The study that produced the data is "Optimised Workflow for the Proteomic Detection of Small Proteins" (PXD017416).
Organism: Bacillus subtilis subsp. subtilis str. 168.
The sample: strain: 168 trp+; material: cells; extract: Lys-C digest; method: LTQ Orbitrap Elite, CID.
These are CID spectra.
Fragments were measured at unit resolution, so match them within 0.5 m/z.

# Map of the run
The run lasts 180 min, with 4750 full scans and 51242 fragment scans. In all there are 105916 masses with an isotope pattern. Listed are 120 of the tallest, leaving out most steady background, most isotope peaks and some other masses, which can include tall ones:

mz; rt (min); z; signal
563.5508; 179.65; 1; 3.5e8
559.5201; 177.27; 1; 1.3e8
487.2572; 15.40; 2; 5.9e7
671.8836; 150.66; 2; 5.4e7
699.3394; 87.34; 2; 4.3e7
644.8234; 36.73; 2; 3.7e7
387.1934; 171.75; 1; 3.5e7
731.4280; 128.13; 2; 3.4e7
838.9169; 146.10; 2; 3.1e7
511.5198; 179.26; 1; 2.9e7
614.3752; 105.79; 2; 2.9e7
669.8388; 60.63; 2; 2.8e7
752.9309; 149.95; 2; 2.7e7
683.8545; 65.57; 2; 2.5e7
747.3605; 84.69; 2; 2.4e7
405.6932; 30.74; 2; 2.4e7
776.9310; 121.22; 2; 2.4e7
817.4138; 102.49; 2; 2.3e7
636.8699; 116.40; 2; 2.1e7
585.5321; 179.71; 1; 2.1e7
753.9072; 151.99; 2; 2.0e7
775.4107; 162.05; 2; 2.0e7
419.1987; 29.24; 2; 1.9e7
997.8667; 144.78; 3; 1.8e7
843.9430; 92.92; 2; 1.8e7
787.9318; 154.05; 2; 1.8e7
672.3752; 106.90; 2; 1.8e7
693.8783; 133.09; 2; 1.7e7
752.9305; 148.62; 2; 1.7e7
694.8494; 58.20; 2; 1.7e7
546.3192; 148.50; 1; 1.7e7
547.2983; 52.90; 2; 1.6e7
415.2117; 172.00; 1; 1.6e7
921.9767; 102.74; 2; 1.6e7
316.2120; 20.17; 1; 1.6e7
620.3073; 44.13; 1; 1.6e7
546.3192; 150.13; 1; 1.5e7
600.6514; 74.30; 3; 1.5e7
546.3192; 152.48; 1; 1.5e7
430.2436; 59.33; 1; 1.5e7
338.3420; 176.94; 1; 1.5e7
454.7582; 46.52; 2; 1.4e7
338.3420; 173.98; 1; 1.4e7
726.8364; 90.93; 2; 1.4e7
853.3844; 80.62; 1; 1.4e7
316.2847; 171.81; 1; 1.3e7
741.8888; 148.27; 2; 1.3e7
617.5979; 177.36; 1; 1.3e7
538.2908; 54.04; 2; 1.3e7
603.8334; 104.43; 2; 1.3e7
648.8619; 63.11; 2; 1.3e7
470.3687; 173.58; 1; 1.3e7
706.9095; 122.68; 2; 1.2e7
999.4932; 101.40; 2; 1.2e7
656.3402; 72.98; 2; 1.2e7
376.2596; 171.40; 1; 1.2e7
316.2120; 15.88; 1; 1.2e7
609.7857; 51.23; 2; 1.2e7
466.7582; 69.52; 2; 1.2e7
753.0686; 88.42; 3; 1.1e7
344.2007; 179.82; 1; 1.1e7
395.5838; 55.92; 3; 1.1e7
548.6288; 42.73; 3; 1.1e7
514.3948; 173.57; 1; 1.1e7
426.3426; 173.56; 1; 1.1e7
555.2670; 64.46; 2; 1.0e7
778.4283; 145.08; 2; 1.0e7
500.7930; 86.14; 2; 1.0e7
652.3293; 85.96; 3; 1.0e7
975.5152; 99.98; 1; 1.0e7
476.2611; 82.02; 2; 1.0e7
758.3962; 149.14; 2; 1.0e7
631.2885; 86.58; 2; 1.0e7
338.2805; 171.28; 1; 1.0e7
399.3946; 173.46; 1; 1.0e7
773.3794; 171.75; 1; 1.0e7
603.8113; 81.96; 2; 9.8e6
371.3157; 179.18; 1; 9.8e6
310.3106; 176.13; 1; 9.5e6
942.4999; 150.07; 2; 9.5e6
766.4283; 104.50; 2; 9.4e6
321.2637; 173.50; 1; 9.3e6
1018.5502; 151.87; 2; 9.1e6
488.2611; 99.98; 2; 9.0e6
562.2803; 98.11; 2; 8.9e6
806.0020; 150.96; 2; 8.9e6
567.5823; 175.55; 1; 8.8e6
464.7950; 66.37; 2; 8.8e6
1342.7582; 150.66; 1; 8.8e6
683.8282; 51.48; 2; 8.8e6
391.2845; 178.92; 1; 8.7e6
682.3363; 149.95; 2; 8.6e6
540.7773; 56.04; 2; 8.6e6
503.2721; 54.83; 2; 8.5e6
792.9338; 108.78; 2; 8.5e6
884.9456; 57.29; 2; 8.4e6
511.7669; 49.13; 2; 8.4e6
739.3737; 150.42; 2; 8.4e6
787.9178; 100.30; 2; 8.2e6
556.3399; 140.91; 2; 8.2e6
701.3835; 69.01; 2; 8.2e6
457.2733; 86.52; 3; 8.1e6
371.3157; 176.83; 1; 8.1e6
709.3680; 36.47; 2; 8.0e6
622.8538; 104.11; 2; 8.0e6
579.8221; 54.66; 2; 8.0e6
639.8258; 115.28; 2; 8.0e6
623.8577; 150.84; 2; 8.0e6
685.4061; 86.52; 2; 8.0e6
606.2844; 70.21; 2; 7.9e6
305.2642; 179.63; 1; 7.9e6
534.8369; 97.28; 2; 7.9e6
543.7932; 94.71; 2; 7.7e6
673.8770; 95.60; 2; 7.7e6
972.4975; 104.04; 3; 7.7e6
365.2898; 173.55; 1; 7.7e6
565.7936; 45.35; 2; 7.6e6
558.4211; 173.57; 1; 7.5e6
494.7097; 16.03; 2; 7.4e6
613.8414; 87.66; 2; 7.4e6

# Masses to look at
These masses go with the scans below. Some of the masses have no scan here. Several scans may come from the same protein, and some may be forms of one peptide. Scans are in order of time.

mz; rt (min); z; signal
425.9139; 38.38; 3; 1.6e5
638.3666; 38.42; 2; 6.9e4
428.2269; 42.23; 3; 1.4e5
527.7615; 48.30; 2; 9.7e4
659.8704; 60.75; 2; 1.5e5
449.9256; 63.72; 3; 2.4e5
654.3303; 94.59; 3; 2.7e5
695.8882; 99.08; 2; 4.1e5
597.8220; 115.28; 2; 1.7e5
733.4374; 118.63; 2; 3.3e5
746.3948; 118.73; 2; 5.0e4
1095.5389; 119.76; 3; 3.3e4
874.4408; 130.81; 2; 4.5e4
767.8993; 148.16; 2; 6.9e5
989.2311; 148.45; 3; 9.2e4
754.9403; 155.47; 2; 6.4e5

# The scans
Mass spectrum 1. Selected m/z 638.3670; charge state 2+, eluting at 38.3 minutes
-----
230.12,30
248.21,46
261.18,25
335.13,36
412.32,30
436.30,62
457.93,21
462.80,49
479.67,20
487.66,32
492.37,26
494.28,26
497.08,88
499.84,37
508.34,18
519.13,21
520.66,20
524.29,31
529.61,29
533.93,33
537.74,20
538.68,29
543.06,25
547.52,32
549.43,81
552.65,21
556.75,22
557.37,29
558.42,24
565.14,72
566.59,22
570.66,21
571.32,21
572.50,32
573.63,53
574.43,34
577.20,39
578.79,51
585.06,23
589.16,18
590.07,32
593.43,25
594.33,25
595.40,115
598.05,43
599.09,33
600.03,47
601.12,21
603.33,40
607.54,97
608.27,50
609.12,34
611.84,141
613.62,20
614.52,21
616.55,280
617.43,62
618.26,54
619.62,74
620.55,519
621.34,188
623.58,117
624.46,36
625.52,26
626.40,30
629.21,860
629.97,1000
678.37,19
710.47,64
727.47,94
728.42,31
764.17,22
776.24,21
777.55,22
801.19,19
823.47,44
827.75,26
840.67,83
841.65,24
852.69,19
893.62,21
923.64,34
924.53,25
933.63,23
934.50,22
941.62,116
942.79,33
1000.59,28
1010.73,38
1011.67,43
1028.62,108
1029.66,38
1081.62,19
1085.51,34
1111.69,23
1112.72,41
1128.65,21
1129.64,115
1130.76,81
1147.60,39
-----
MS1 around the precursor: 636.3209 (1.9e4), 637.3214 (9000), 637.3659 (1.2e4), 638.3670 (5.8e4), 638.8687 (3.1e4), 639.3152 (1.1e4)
Peak annotations:
y2 +TK: 248.21
y4 +TS: 436.30
y5 +L: 549.43
y6 +E: 678.37
y7 +V: 777.55
y8 +R: 933.63
b2 +QT: 230.12
b6: 727.47
b7 +L: 840.67
b8 +T: 941.62
b9 +S: 1028.62
b10 +T: 1129.64
b6-17: 710.47
b7-17: 823.47
b8-18: 923.64
b9-17: 1011.67
b10-18: 1111.69
b10-17: 1112.72
parent-18^2: 629.21
b6 M+1: 728.42
b7 M+1: 841.65
b8 M+1: 942.79
b10 M+1: 1130.76
Top hit: QTIRVELTSTK
Probability correct: 99%

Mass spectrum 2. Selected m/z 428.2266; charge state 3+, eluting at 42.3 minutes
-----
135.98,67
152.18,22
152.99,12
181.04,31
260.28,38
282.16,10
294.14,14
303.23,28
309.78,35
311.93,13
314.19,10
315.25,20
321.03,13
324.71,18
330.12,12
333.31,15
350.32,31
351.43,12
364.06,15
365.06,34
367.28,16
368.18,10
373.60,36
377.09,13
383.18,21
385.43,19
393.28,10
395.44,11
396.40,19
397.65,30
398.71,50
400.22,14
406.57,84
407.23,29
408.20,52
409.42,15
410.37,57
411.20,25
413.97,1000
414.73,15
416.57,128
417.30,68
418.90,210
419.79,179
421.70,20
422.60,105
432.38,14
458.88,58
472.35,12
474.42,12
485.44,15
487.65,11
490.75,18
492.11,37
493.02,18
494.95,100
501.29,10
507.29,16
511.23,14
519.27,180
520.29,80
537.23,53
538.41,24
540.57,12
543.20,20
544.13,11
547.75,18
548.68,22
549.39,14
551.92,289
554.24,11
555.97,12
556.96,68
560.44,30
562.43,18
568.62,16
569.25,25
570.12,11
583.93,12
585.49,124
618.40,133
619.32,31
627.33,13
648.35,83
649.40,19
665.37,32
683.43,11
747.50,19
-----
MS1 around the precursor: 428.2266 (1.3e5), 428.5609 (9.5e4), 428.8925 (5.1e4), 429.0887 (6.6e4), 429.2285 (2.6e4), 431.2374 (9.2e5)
Peak annotations:
y2 +RK: 303.23
y4 +SE: 519.27
y5 +V: 618.40
y5^2: 309.78
y8^2 +GLQ: 458.88
y9^2 +W: 551.92
b1 +(+43.01)-H: 181.04
b4 +WGL: 537.23
b5 +Q: 665.37
parent-18^3: 422.60
y4 M+1: 520.29
b4 M+1: 538.41
y5 M+1: 619.32
Top hit: (+43.01)-HWGLQVSERK
Probability correct: 90%

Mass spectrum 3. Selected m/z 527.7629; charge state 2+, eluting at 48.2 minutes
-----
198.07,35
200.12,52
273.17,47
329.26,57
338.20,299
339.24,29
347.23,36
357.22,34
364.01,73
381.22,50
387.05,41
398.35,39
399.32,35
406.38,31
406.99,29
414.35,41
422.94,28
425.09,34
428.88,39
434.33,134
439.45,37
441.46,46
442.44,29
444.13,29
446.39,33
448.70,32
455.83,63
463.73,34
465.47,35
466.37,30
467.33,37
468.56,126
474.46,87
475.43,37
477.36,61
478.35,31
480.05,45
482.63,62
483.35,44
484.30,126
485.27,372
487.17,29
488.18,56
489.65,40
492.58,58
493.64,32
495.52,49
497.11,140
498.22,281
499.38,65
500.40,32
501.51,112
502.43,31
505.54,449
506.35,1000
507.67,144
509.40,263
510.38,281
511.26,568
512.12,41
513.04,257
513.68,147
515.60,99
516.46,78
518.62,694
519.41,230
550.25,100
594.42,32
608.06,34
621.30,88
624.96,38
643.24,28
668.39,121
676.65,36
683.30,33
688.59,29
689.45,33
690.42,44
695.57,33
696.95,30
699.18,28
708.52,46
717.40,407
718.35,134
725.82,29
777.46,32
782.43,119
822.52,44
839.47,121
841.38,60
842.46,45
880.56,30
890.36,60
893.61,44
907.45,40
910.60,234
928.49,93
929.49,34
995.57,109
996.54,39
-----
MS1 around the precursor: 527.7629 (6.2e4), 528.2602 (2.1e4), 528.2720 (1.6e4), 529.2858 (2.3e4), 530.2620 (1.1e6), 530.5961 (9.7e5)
Peak annotations:
y3 +SLK: 347.23
y4 +S: 434.33
y5 +A: 505.54
y6 +Y: 668.39
y7 +N: 782.43
y8 +G: 839.47
y9 +A: 910.60
b3 +(+43.01)-TAG: 273.17
b5 +NY: 550.25
b6 +A: 621.30
y3-18: 329.26
b2-18: 198.07
b7-18: 690.42
b8-18: 777.46
parent-18^2: 518.62
Top hit: (+43.01)-TAGNYASSLK
Probability correct: 90%

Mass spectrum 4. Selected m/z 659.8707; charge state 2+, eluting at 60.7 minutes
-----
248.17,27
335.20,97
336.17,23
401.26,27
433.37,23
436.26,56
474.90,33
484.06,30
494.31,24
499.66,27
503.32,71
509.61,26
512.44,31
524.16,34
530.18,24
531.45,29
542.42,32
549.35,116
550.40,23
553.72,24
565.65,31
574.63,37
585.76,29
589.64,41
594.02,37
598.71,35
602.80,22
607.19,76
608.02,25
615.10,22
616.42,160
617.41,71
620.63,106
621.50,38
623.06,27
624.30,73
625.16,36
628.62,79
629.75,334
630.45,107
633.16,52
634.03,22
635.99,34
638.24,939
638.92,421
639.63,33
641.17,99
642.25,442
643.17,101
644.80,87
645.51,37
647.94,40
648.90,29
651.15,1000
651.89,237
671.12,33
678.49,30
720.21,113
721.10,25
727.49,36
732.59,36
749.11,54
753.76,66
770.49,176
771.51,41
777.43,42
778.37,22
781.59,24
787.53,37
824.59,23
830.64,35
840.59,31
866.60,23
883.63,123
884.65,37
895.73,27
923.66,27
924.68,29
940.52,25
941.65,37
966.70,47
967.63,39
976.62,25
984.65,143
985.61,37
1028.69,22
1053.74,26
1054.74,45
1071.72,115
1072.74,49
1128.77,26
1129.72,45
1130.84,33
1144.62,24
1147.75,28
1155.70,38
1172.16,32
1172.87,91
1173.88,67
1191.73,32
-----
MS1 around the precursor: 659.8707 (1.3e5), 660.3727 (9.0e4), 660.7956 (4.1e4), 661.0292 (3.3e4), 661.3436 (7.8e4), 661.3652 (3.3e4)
Relative to scan 1, this peptide measures about 43.01 Da heavier. The peaks in common include that scan's y2, y4, y5, y6 and y7. Moved by the same mass: that scan's b6 to 770.49, b7 to 883.63, b8 to 984.65, b9 to 1071.72, b10 to 1172.87.
Peak annotations:
y2 +TK: 248.17
y3 +S: 335.20
y4 +T: 436.26
y5 +L: 549.35
y6 +E: 678.49
y7 +V: 777.43
y10 +TIR: 1147.75
b4: 542.42
b6 +VE: 770.49
b7 +L: 883.63
b8 +T: 984.65
b9 +S: 1071.72
b10 +T: 1172.87
y5-18: 531.45
y9-18: 1028.69
y10-18: 1129.72
b7-17: 866.60
b8-18: 966.70
b9-18: 1053.74
b10-17: 1155.70
parent-18^2: 651.15
y5 M+1: 550.40
b6 M+1: 771.51
y7 M+1: 778.37
b7 M+1: 884.65
b8 M+1: 985.61
b9 M+1: 1072.74
b10 M+1: 1173.88
Top hit: (+43.01)-QTIRVELTSTK
Probability correct: 85%
Also possible: none of these, 15%

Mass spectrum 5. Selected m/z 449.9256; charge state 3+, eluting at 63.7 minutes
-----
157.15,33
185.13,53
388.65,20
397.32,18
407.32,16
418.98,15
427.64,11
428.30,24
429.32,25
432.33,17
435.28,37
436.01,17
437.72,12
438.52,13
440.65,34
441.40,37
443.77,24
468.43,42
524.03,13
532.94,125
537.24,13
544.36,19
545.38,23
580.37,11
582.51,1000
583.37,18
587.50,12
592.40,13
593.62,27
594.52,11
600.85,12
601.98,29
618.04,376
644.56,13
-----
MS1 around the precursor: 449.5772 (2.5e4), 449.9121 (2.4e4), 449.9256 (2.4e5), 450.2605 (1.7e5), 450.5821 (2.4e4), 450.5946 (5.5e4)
Peak annotations:
y8^2: 468.43
y9^2 +E: 532.94
y10^2 +V: 582.51
y11^2 +A: 618.04
b2 +IA: 185.13
b8-18^2: 429.32
a2: 157.15
Top hit: IAVESEFVRAVK
Probability correct: 90%

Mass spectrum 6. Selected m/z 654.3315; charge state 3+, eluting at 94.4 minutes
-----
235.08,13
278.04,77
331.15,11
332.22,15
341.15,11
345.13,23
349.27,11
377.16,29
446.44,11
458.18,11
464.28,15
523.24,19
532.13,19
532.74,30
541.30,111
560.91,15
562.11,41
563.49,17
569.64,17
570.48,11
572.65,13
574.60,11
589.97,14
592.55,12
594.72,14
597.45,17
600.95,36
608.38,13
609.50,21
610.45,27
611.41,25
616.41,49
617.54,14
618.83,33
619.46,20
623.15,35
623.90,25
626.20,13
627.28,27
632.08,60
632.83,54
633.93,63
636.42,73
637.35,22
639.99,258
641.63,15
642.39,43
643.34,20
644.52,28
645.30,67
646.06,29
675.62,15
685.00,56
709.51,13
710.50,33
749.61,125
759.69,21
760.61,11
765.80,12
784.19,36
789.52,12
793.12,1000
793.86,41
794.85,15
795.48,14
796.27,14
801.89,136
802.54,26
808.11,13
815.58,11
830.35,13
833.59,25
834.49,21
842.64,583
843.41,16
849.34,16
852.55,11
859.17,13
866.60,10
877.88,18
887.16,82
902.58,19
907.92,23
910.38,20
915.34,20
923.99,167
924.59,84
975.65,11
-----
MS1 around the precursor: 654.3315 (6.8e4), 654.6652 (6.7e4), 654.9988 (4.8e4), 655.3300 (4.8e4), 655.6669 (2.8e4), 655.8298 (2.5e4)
Peak annotations:
y10^2: 627.28
y11^2 +D: 685.00
y12^2 +E: 749.61
y13^2 +S: 793.12
y14^2 +V: 842.64
y15^2 +Y: 923.99
b2 +(+43.01)-AY: 278.04
b3 +V: 377.16
b15^2: 907.92
Top hit: (+43.01)-AYVSEDDHVLLFRPEK
Probability correct: 80%
Also possible: none of these, 20%

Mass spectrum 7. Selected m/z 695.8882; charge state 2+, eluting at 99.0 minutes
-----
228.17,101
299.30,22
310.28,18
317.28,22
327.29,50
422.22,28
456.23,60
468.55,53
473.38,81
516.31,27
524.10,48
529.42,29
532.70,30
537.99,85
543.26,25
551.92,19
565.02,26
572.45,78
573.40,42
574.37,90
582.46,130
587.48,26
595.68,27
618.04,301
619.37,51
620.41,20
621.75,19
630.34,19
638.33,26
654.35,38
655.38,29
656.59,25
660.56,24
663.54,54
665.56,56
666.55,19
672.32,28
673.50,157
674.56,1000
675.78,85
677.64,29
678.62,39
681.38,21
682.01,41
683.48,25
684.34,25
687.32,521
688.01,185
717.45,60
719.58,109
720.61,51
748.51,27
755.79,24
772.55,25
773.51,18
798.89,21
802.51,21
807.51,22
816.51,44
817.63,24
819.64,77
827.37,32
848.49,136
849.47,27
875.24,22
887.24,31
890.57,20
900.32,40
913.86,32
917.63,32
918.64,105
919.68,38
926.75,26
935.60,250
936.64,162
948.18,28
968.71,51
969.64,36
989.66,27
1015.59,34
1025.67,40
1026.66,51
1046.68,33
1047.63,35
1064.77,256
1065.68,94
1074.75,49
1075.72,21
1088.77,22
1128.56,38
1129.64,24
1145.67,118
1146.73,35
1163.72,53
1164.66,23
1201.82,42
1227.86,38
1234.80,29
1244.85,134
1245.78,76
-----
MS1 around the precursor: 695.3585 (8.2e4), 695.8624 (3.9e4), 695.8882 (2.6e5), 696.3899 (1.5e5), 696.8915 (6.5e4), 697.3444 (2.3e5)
Compared with scan 5, this peptide measures about 43.01 Da heavier. Shared peaks include scan 5's y10^2 and y11^2. Moved by the same mass: scan 5's b2 to 228.17.
Peak annotations:
y3 +AVK: 317.28
y4 +R: 473.38
y5 +V: 572.45
y6 +F: 719.58
y7 +E: 848.49
y8 +S: 935.60
y9 +E: 1064.77
y10 +V: 1163.72
y10^2: 582.46
y11 +A: 1234.80
y11^2: 618.04
b2 +(+43.01)-IA: 228.17
b3 +V: 327.29
b5 +ES: 543.26
b6 +E: 672.32
b9 +FVR: 1074.75
b9^2: 537.99
b10 +A: 1145.67
b11 +V: 1244.85
y8-18: 917.63
y9-17: 1047.63
b6-18: 654.35
b10-17: 1128.56
b8 or y8-17: 918.64
parent-18^2: 687.32
y6 M+1: 720.61
y7 M+1: 849.47
y8 M+1: 936.64
y9 M+1: 1065.68
b9 M+1: 1075.72
b10-17 M+1: 1129.64
y10 M+1: 1164.66
b11 M+1: 1245.78
Top hit: (+43.01)-IAVESEFVRAVK
Probability correct: 90%

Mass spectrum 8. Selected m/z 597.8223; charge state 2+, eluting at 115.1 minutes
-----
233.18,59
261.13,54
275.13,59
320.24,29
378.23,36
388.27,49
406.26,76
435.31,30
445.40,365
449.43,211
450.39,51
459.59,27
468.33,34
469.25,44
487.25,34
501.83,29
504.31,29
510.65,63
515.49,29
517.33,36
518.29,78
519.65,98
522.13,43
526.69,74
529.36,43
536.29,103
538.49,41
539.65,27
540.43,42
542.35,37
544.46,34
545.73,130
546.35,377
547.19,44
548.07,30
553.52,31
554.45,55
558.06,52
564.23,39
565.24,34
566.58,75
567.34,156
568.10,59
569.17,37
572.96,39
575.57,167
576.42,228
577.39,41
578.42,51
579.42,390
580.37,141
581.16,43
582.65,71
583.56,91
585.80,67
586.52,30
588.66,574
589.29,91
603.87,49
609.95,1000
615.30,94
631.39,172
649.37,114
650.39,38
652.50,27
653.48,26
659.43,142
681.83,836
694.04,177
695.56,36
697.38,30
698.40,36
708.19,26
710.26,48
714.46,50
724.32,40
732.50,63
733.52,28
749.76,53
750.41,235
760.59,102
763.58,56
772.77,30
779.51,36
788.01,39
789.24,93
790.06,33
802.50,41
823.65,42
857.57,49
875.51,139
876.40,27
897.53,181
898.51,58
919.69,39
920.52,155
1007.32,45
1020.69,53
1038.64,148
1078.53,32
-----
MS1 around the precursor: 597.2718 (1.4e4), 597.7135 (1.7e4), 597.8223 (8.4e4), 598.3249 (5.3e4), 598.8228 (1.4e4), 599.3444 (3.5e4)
Peak annotations:
y2 +QK: 275.13
y3 +I: 388.27
y4 +G: 445.40
y5 +T: 546.35
y6 +I: 659.43
y7 +T: 760.59
y8 +D: 875.51
y9 +Y: 1038.64
b2 +(+43.01)-LY: 320.24
b3 +D: 435.31
b4 +T: 536.29
b5 +I: 649.37
b6 +T: 750.41
b8 +GI: 920.52
y5-17: 529.36
y8-18: 857.57
b4-18: 518.29
b5-18: 631.39
b6-18: 732.50
parent-18^2: 588.66
y5 M+1: 547.19
b5 M+1: 650.39
b6-18 M+1: 733.52
y8 M+1: 876.40
Top hit: (+43.01)-LYDTITGIQK
Probability correct: 85%
Also possible: none of these, 15%

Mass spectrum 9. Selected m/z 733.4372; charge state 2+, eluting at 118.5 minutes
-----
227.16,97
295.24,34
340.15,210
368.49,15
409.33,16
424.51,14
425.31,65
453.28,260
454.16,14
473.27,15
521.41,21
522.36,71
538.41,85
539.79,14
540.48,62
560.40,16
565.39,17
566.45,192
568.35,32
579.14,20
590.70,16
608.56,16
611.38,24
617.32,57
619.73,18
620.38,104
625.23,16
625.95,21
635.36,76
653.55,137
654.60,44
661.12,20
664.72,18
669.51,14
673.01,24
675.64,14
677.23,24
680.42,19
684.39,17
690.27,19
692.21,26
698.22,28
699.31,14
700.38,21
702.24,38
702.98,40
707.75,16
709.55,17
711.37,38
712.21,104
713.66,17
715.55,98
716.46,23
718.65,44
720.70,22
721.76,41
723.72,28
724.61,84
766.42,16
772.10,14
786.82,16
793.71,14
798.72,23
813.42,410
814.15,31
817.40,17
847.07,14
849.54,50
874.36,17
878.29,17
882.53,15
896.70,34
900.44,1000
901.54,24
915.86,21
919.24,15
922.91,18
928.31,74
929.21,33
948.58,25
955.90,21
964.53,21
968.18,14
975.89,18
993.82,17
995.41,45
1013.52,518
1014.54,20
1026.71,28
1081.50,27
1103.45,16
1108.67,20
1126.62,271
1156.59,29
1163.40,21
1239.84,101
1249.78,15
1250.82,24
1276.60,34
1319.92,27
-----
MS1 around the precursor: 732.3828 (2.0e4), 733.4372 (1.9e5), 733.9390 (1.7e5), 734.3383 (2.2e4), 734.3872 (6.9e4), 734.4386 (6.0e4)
Peak annotations:
y5: 617.32
y7 +PV: 813.42
y8 +S: 900.44
y9 +L: 1013.52
y10 +I: 1126.62
y11 +I: 1239.84
y11^2: 620.38
b2 +LL: 227.16
b3 +I: 340.15
b4 +I: 453.28
b5 +L: 566.45
b6 +S: 653.55
b8 +PV: 849.54
b11 +GSY: 1156.59
b6-18: 635.36
a4: 425.31
a5: 538.41
parent-18^2: 724.61
b4 M+1: 454.16
b6 M+1: 654.60
y8 M+1: 901.54
y9 M+1: 1014.54
Top hit: LLIILSPVGSYYK
Probability correct: 99%

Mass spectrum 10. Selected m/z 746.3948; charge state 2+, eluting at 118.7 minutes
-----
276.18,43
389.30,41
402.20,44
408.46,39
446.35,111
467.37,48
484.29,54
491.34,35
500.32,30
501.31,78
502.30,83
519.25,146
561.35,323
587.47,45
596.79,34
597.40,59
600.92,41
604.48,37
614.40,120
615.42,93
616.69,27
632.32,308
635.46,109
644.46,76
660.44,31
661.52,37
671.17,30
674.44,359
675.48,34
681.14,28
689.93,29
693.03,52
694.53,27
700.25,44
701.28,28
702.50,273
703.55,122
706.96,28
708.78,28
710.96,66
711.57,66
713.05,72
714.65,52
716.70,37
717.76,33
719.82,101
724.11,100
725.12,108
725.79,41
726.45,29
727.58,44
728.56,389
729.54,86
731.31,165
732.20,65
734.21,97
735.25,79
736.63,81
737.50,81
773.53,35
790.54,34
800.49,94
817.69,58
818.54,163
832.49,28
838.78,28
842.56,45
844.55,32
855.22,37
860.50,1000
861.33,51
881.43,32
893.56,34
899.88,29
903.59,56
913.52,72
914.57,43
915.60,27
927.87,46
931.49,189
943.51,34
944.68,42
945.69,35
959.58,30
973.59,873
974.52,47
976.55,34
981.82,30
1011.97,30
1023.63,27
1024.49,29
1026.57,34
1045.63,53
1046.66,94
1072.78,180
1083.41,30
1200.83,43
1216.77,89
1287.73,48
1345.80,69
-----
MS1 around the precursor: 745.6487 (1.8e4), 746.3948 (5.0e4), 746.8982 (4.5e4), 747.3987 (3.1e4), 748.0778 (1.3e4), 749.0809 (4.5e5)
Peak annotations:
y2 +EK: 276.18
y3 +I: 389.30
y4 +G: 446.35
y5 +D: 561.35
y6 +L: 674.44
y7 +W: 860.50
y8 +L: 973.59
y9 +V: 1072.78
y10 +Q: 1200.83
y11 +S: 1287.73
b5: 519.25
b6 +L: 632.32
b7 +W: 818.54
b8 +L: 931.49
b9 +D: 1046.66
b11 +GI: 1216.77
b12 +E: 1345.80
y7-18: 842.56
y11-18^2: 635.46
b4-18: 402.20
b5-18: 501.31
b5-17: 502.30
b6-18: 614.40
b7-18: 800.49
b8-18: 913.52
a5: 491.34
y6 M+1: 675.48
y7 M+1: 861.33
y8 M+1: 974.52
Top hit: GFSQVLWLDGIEK
Probability correct: 99%

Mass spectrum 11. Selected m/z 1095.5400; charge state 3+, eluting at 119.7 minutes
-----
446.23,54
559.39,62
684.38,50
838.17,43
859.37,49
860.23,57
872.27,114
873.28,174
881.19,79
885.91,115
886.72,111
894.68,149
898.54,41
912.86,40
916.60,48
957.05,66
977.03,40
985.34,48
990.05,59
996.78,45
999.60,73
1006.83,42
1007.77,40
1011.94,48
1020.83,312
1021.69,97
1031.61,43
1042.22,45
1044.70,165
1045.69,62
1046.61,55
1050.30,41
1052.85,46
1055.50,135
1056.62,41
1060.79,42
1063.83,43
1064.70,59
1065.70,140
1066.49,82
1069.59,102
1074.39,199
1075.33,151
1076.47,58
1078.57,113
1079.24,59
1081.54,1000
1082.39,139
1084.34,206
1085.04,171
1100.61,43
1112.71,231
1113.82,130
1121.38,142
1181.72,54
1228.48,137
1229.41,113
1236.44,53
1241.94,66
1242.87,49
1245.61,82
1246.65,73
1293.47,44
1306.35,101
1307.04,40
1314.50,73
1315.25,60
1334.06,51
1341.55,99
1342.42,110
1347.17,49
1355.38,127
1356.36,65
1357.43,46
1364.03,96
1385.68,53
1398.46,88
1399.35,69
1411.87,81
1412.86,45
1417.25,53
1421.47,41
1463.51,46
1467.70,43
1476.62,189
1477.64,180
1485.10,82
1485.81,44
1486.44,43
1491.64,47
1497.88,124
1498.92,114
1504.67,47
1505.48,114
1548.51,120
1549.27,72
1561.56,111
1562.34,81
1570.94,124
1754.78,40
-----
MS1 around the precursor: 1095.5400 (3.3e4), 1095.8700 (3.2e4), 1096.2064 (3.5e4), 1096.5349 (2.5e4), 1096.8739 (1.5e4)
Peak annotations:
y4: 446.23
y5 +L: 559.39
y9: 1044.70
y13: 1497.88
y17^2: 1020.83
b10: 1245.61
b13^2 +RLC(+57.02): 838.17
b14^2 +I: 894.68
b18^2: 1121.38
b22^2: 1364.03
b24^2 +LE: 1485.10
b10-17: 1228.48
y9 M+1: 1045.69
b10-17 M+1: 1229.41
b10 M+1: 1246.65
Top hit: (+43.01)-NMERLNQSNDRLC(+57.02)IPQIDEEQVLEGLK
Probability correct: 70%
Also possible: none of these, 30%

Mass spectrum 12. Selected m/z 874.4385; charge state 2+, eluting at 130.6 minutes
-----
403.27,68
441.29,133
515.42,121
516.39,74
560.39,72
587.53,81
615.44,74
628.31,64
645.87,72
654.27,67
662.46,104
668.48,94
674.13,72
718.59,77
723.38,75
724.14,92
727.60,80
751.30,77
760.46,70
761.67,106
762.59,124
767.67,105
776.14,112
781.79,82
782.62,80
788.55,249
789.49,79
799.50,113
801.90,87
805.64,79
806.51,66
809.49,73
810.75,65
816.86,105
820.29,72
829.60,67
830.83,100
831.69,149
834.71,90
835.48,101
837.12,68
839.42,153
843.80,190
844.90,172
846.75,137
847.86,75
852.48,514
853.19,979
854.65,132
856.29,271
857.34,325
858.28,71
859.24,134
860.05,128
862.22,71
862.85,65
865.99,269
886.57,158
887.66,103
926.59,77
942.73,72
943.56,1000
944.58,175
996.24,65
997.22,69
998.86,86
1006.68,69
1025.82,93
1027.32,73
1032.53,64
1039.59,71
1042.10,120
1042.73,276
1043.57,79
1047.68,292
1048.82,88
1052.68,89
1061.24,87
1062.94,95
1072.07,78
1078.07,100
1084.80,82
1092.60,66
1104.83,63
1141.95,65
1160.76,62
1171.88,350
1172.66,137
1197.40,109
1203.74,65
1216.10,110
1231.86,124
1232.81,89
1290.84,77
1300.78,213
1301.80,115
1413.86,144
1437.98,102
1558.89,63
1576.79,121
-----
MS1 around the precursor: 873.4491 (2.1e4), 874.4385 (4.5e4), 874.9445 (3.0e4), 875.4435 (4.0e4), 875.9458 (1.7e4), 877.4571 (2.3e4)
Peak annotations:
y3 +FFK: 441.29
y5 +NI: 668.48
y6 +M: 799.50
y7 +S: 886.57
y8 +G: 943.56
y9 +V: 1042.73
y10 +E: 1171.88
y11 +E: 1300.78
y12 +I: 1413.86
y13 +Y: 1576.79
b6: 805.64
y8-17: 926.59
y13-18: 1558.89
b4-17: 560.39
b6-17: 788.55
b11-17: 1290.84
a9: 1052.68
b6-17 M+1: 789.49
y7 M+1: 887.66
y8 M+1: 944.58
y9 M+1: 1043.57
y11 M+1: 1301.80
Top hit: (+43.01)-KYIEEVGSMNIFFK
Probability correct: 80%
Also possible: K(+43.01)YIEEVGSMNIFFK, 5%

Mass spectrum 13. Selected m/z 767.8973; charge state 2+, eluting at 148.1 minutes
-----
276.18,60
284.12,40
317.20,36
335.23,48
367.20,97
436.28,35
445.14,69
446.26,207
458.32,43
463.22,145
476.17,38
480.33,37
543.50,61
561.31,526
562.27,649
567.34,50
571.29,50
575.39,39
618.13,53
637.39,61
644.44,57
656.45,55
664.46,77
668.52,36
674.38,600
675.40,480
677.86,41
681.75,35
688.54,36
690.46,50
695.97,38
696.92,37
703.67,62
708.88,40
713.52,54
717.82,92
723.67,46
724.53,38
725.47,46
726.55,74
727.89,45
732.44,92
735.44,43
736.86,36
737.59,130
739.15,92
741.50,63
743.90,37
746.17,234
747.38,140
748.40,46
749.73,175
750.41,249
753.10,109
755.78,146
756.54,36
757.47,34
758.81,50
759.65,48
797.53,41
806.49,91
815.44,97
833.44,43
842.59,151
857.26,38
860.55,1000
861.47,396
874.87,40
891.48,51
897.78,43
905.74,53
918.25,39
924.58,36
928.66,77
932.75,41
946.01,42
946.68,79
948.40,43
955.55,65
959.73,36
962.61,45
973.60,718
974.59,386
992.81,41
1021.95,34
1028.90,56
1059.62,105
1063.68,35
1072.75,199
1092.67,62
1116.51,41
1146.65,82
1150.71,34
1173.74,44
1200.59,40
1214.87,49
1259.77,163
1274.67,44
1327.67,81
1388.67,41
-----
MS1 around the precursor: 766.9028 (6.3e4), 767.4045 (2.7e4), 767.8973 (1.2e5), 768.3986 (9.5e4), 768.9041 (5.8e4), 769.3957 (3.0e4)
Compared with scan 10, the neutral mass is about 43.00 Da heavier. The peaks in common include scan 10's y2, y5, y6, y7, y8 and y9. Moved by the same mass: that scan's b5 to 562.27, b11 to 1259.77, b12 to 1388.67.
Peak annotations:
y2 +EK: 276.18
y5 +DGI: 561.31
y6 +L: 674.38
y7 +W: 860.55
y8 +L: 973.60
y9 +V: 1072.75
y11^2 +SQ: 644.44
y12^2 +F: 717.82
b3 +(+43.01)-GFS: 335.23
b4 +Q: 463.22
b5 +V: 562.27
b10: 1146.65
b11 +I: 1259.77
b12 +E: 1388.67
y6-18: 656.45
y8-18: 955.55
b3-18: 317.20
b4-18: 445.14
a7: 833.44
y4 or b4-17: 446.26
Top hit: (+43.01)-GFSQVLWLDGIEK
Probability correct: 90%

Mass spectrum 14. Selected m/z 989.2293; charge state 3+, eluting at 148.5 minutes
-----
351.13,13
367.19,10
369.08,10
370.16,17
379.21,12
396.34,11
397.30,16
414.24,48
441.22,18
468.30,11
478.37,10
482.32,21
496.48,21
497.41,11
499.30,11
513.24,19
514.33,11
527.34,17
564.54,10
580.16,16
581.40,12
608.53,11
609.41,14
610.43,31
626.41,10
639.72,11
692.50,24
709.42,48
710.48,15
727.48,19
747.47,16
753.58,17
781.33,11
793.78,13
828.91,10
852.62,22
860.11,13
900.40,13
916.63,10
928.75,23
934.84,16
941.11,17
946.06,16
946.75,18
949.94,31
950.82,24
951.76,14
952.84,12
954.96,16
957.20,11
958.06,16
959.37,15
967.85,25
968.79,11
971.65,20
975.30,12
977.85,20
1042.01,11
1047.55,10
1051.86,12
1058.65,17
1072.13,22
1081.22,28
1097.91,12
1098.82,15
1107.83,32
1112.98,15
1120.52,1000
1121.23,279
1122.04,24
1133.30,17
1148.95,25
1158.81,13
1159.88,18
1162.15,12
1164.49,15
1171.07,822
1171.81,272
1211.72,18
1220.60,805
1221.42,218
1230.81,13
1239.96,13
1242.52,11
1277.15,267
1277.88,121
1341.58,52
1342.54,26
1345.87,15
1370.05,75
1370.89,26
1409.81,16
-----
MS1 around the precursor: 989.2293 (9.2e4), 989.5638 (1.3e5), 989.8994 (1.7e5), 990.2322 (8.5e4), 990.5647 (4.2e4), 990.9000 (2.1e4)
Peak annotations:
y18^2: 949.94
y21^2 +PML: 1120.52
y22^2 +T: 1171.07
y23^2 +V: 1220.60
y24^2 +I: 1277.15
y25^2 +E: 1341.58
y26^2 +G: 1370.05
b4: 414.24
b7-18: 709.42
b7-18 M+1: 710.48
Top hit: INGEIVTPMLNGSILEGITRNSVIALLK
Probability correct: 90%

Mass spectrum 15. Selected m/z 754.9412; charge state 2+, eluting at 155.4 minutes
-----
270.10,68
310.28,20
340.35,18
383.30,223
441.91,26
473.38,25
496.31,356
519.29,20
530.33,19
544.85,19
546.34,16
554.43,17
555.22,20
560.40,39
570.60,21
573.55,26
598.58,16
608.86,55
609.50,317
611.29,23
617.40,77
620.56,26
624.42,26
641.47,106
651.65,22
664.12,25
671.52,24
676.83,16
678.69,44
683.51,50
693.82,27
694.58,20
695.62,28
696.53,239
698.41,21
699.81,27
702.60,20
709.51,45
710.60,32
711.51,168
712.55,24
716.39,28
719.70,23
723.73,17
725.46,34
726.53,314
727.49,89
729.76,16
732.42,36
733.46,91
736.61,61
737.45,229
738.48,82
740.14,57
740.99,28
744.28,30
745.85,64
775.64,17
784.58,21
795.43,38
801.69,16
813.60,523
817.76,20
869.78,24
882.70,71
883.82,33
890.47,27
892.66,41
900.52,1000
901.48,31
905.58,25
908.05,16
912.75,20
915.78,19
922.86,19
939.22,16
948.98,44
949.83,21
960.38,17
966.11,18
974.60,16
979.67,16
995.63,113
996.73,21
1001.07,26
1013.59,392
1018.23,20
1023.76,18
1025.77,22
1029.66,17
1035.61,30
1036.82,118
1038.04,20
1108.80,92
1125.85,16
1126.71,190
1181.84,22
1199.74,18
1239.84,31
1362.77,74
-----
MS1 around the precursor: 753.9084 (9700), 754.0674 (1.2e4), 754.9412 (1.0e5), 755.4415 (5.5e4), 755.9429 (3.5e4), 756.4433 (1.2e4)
Relative to scan 9, this peptide measures about 43.01 Da heavier. The peaks in common include that scan's y5, y7, y8, y9, y10, y11 and y11^2. Moved by the same mass: scan 9's b3 to 383.30, b4 to 496.31, b5 to 609.50, b6 to 696.53, b8 to 892.66.
Peak annotations:
y2 +YK: 310.28
y3 +Y: 473.38
y4 +S: 560.40
y5 +G: 617.40
y6 +V: 716.39
y7 +P: 813.60
y8 +S: 900.52
y9 +L: 1013.59
y10 +I: 1126.71
y11 +I: 1239.84
y11^2: 620.56
b3 +(+43.01)-LLI: 383.30
b4 +I: 496.31
b5 +L: 609.50
b6 +S: 696.53
b8 +PV: 892.66
b10 +GS: 1036.82
b11 +Y: 1199.74
b12 +Y: 1362.77
y6-18: 698.41
y7-18: 795.43
y9-18: 995.63
b11-18: 1181.84
y8 M+1: 901.48
y9-18 M+1: 996.73
Top hit: (+43.01)-LLIILSPVGSYYK
Probability correct: 90%

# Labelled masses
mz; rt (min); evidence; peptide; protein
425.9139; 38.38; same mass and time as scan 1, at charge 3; QTIRVELTSTK; ilvK
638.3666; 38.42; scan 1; QTIRVELTSTK; ilvK
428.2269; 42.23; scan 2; (+43.01)-HWGLQVSERK; ilvK
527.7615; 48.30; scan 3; (+43.01)-TAGNYASSLK; ilvK
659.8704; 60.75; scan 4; (+43.01)-QTIRVELTSTK; ilvK
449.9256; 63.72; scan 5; IAVESEFVRAVK; ilvK
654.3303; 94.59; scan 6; (+43.01)-AYVSEDDHVLLFRPEK (uncertain); ilvK, if the peptide is right
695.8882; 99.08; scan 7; (+43.01)-IAVESEFVRAVK; ilvK
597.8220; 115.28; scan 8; (+43.01)-LYDTITGIQK; ilvK
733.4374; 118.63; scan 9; LLIILSPVGSYYK; ilvK
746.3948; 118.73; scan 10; GFSQVLWLDGIEK; ilvK
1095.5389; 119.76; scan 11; (+43.01)-NMERLNQSNDRLC(+57.02)IPQIDEEQVLEGLK (uncertain); ilvK, if the peptide is right
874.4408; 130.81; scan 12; (+43.01)-KYIEEVGSMNIFFK (site uncertain); ilvK
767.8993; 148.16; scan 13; (+43.01)-GFSQVLWLDGIEK; ilvK
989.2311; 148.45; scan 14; INGEIVTPMLNGSILEGITRNSVIALLK; ilvK
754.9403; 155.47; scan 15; (+43.01)-LLIILSPVGSYYK; ilvK

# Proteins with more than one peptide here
- Scans 1, 2, 3, 4, 5, 7, 8, 9, 10, 12, 13, 14 and 15: 9 peptides of Branched-chain-amino-acid aminotransferase 2 (ilvK, P39576). These scans cover residues 4-14, 159-171, 179-190, 198-207, 216-280 and 334-343 of its 363 residues. Scans 6 and 11 may belong here too.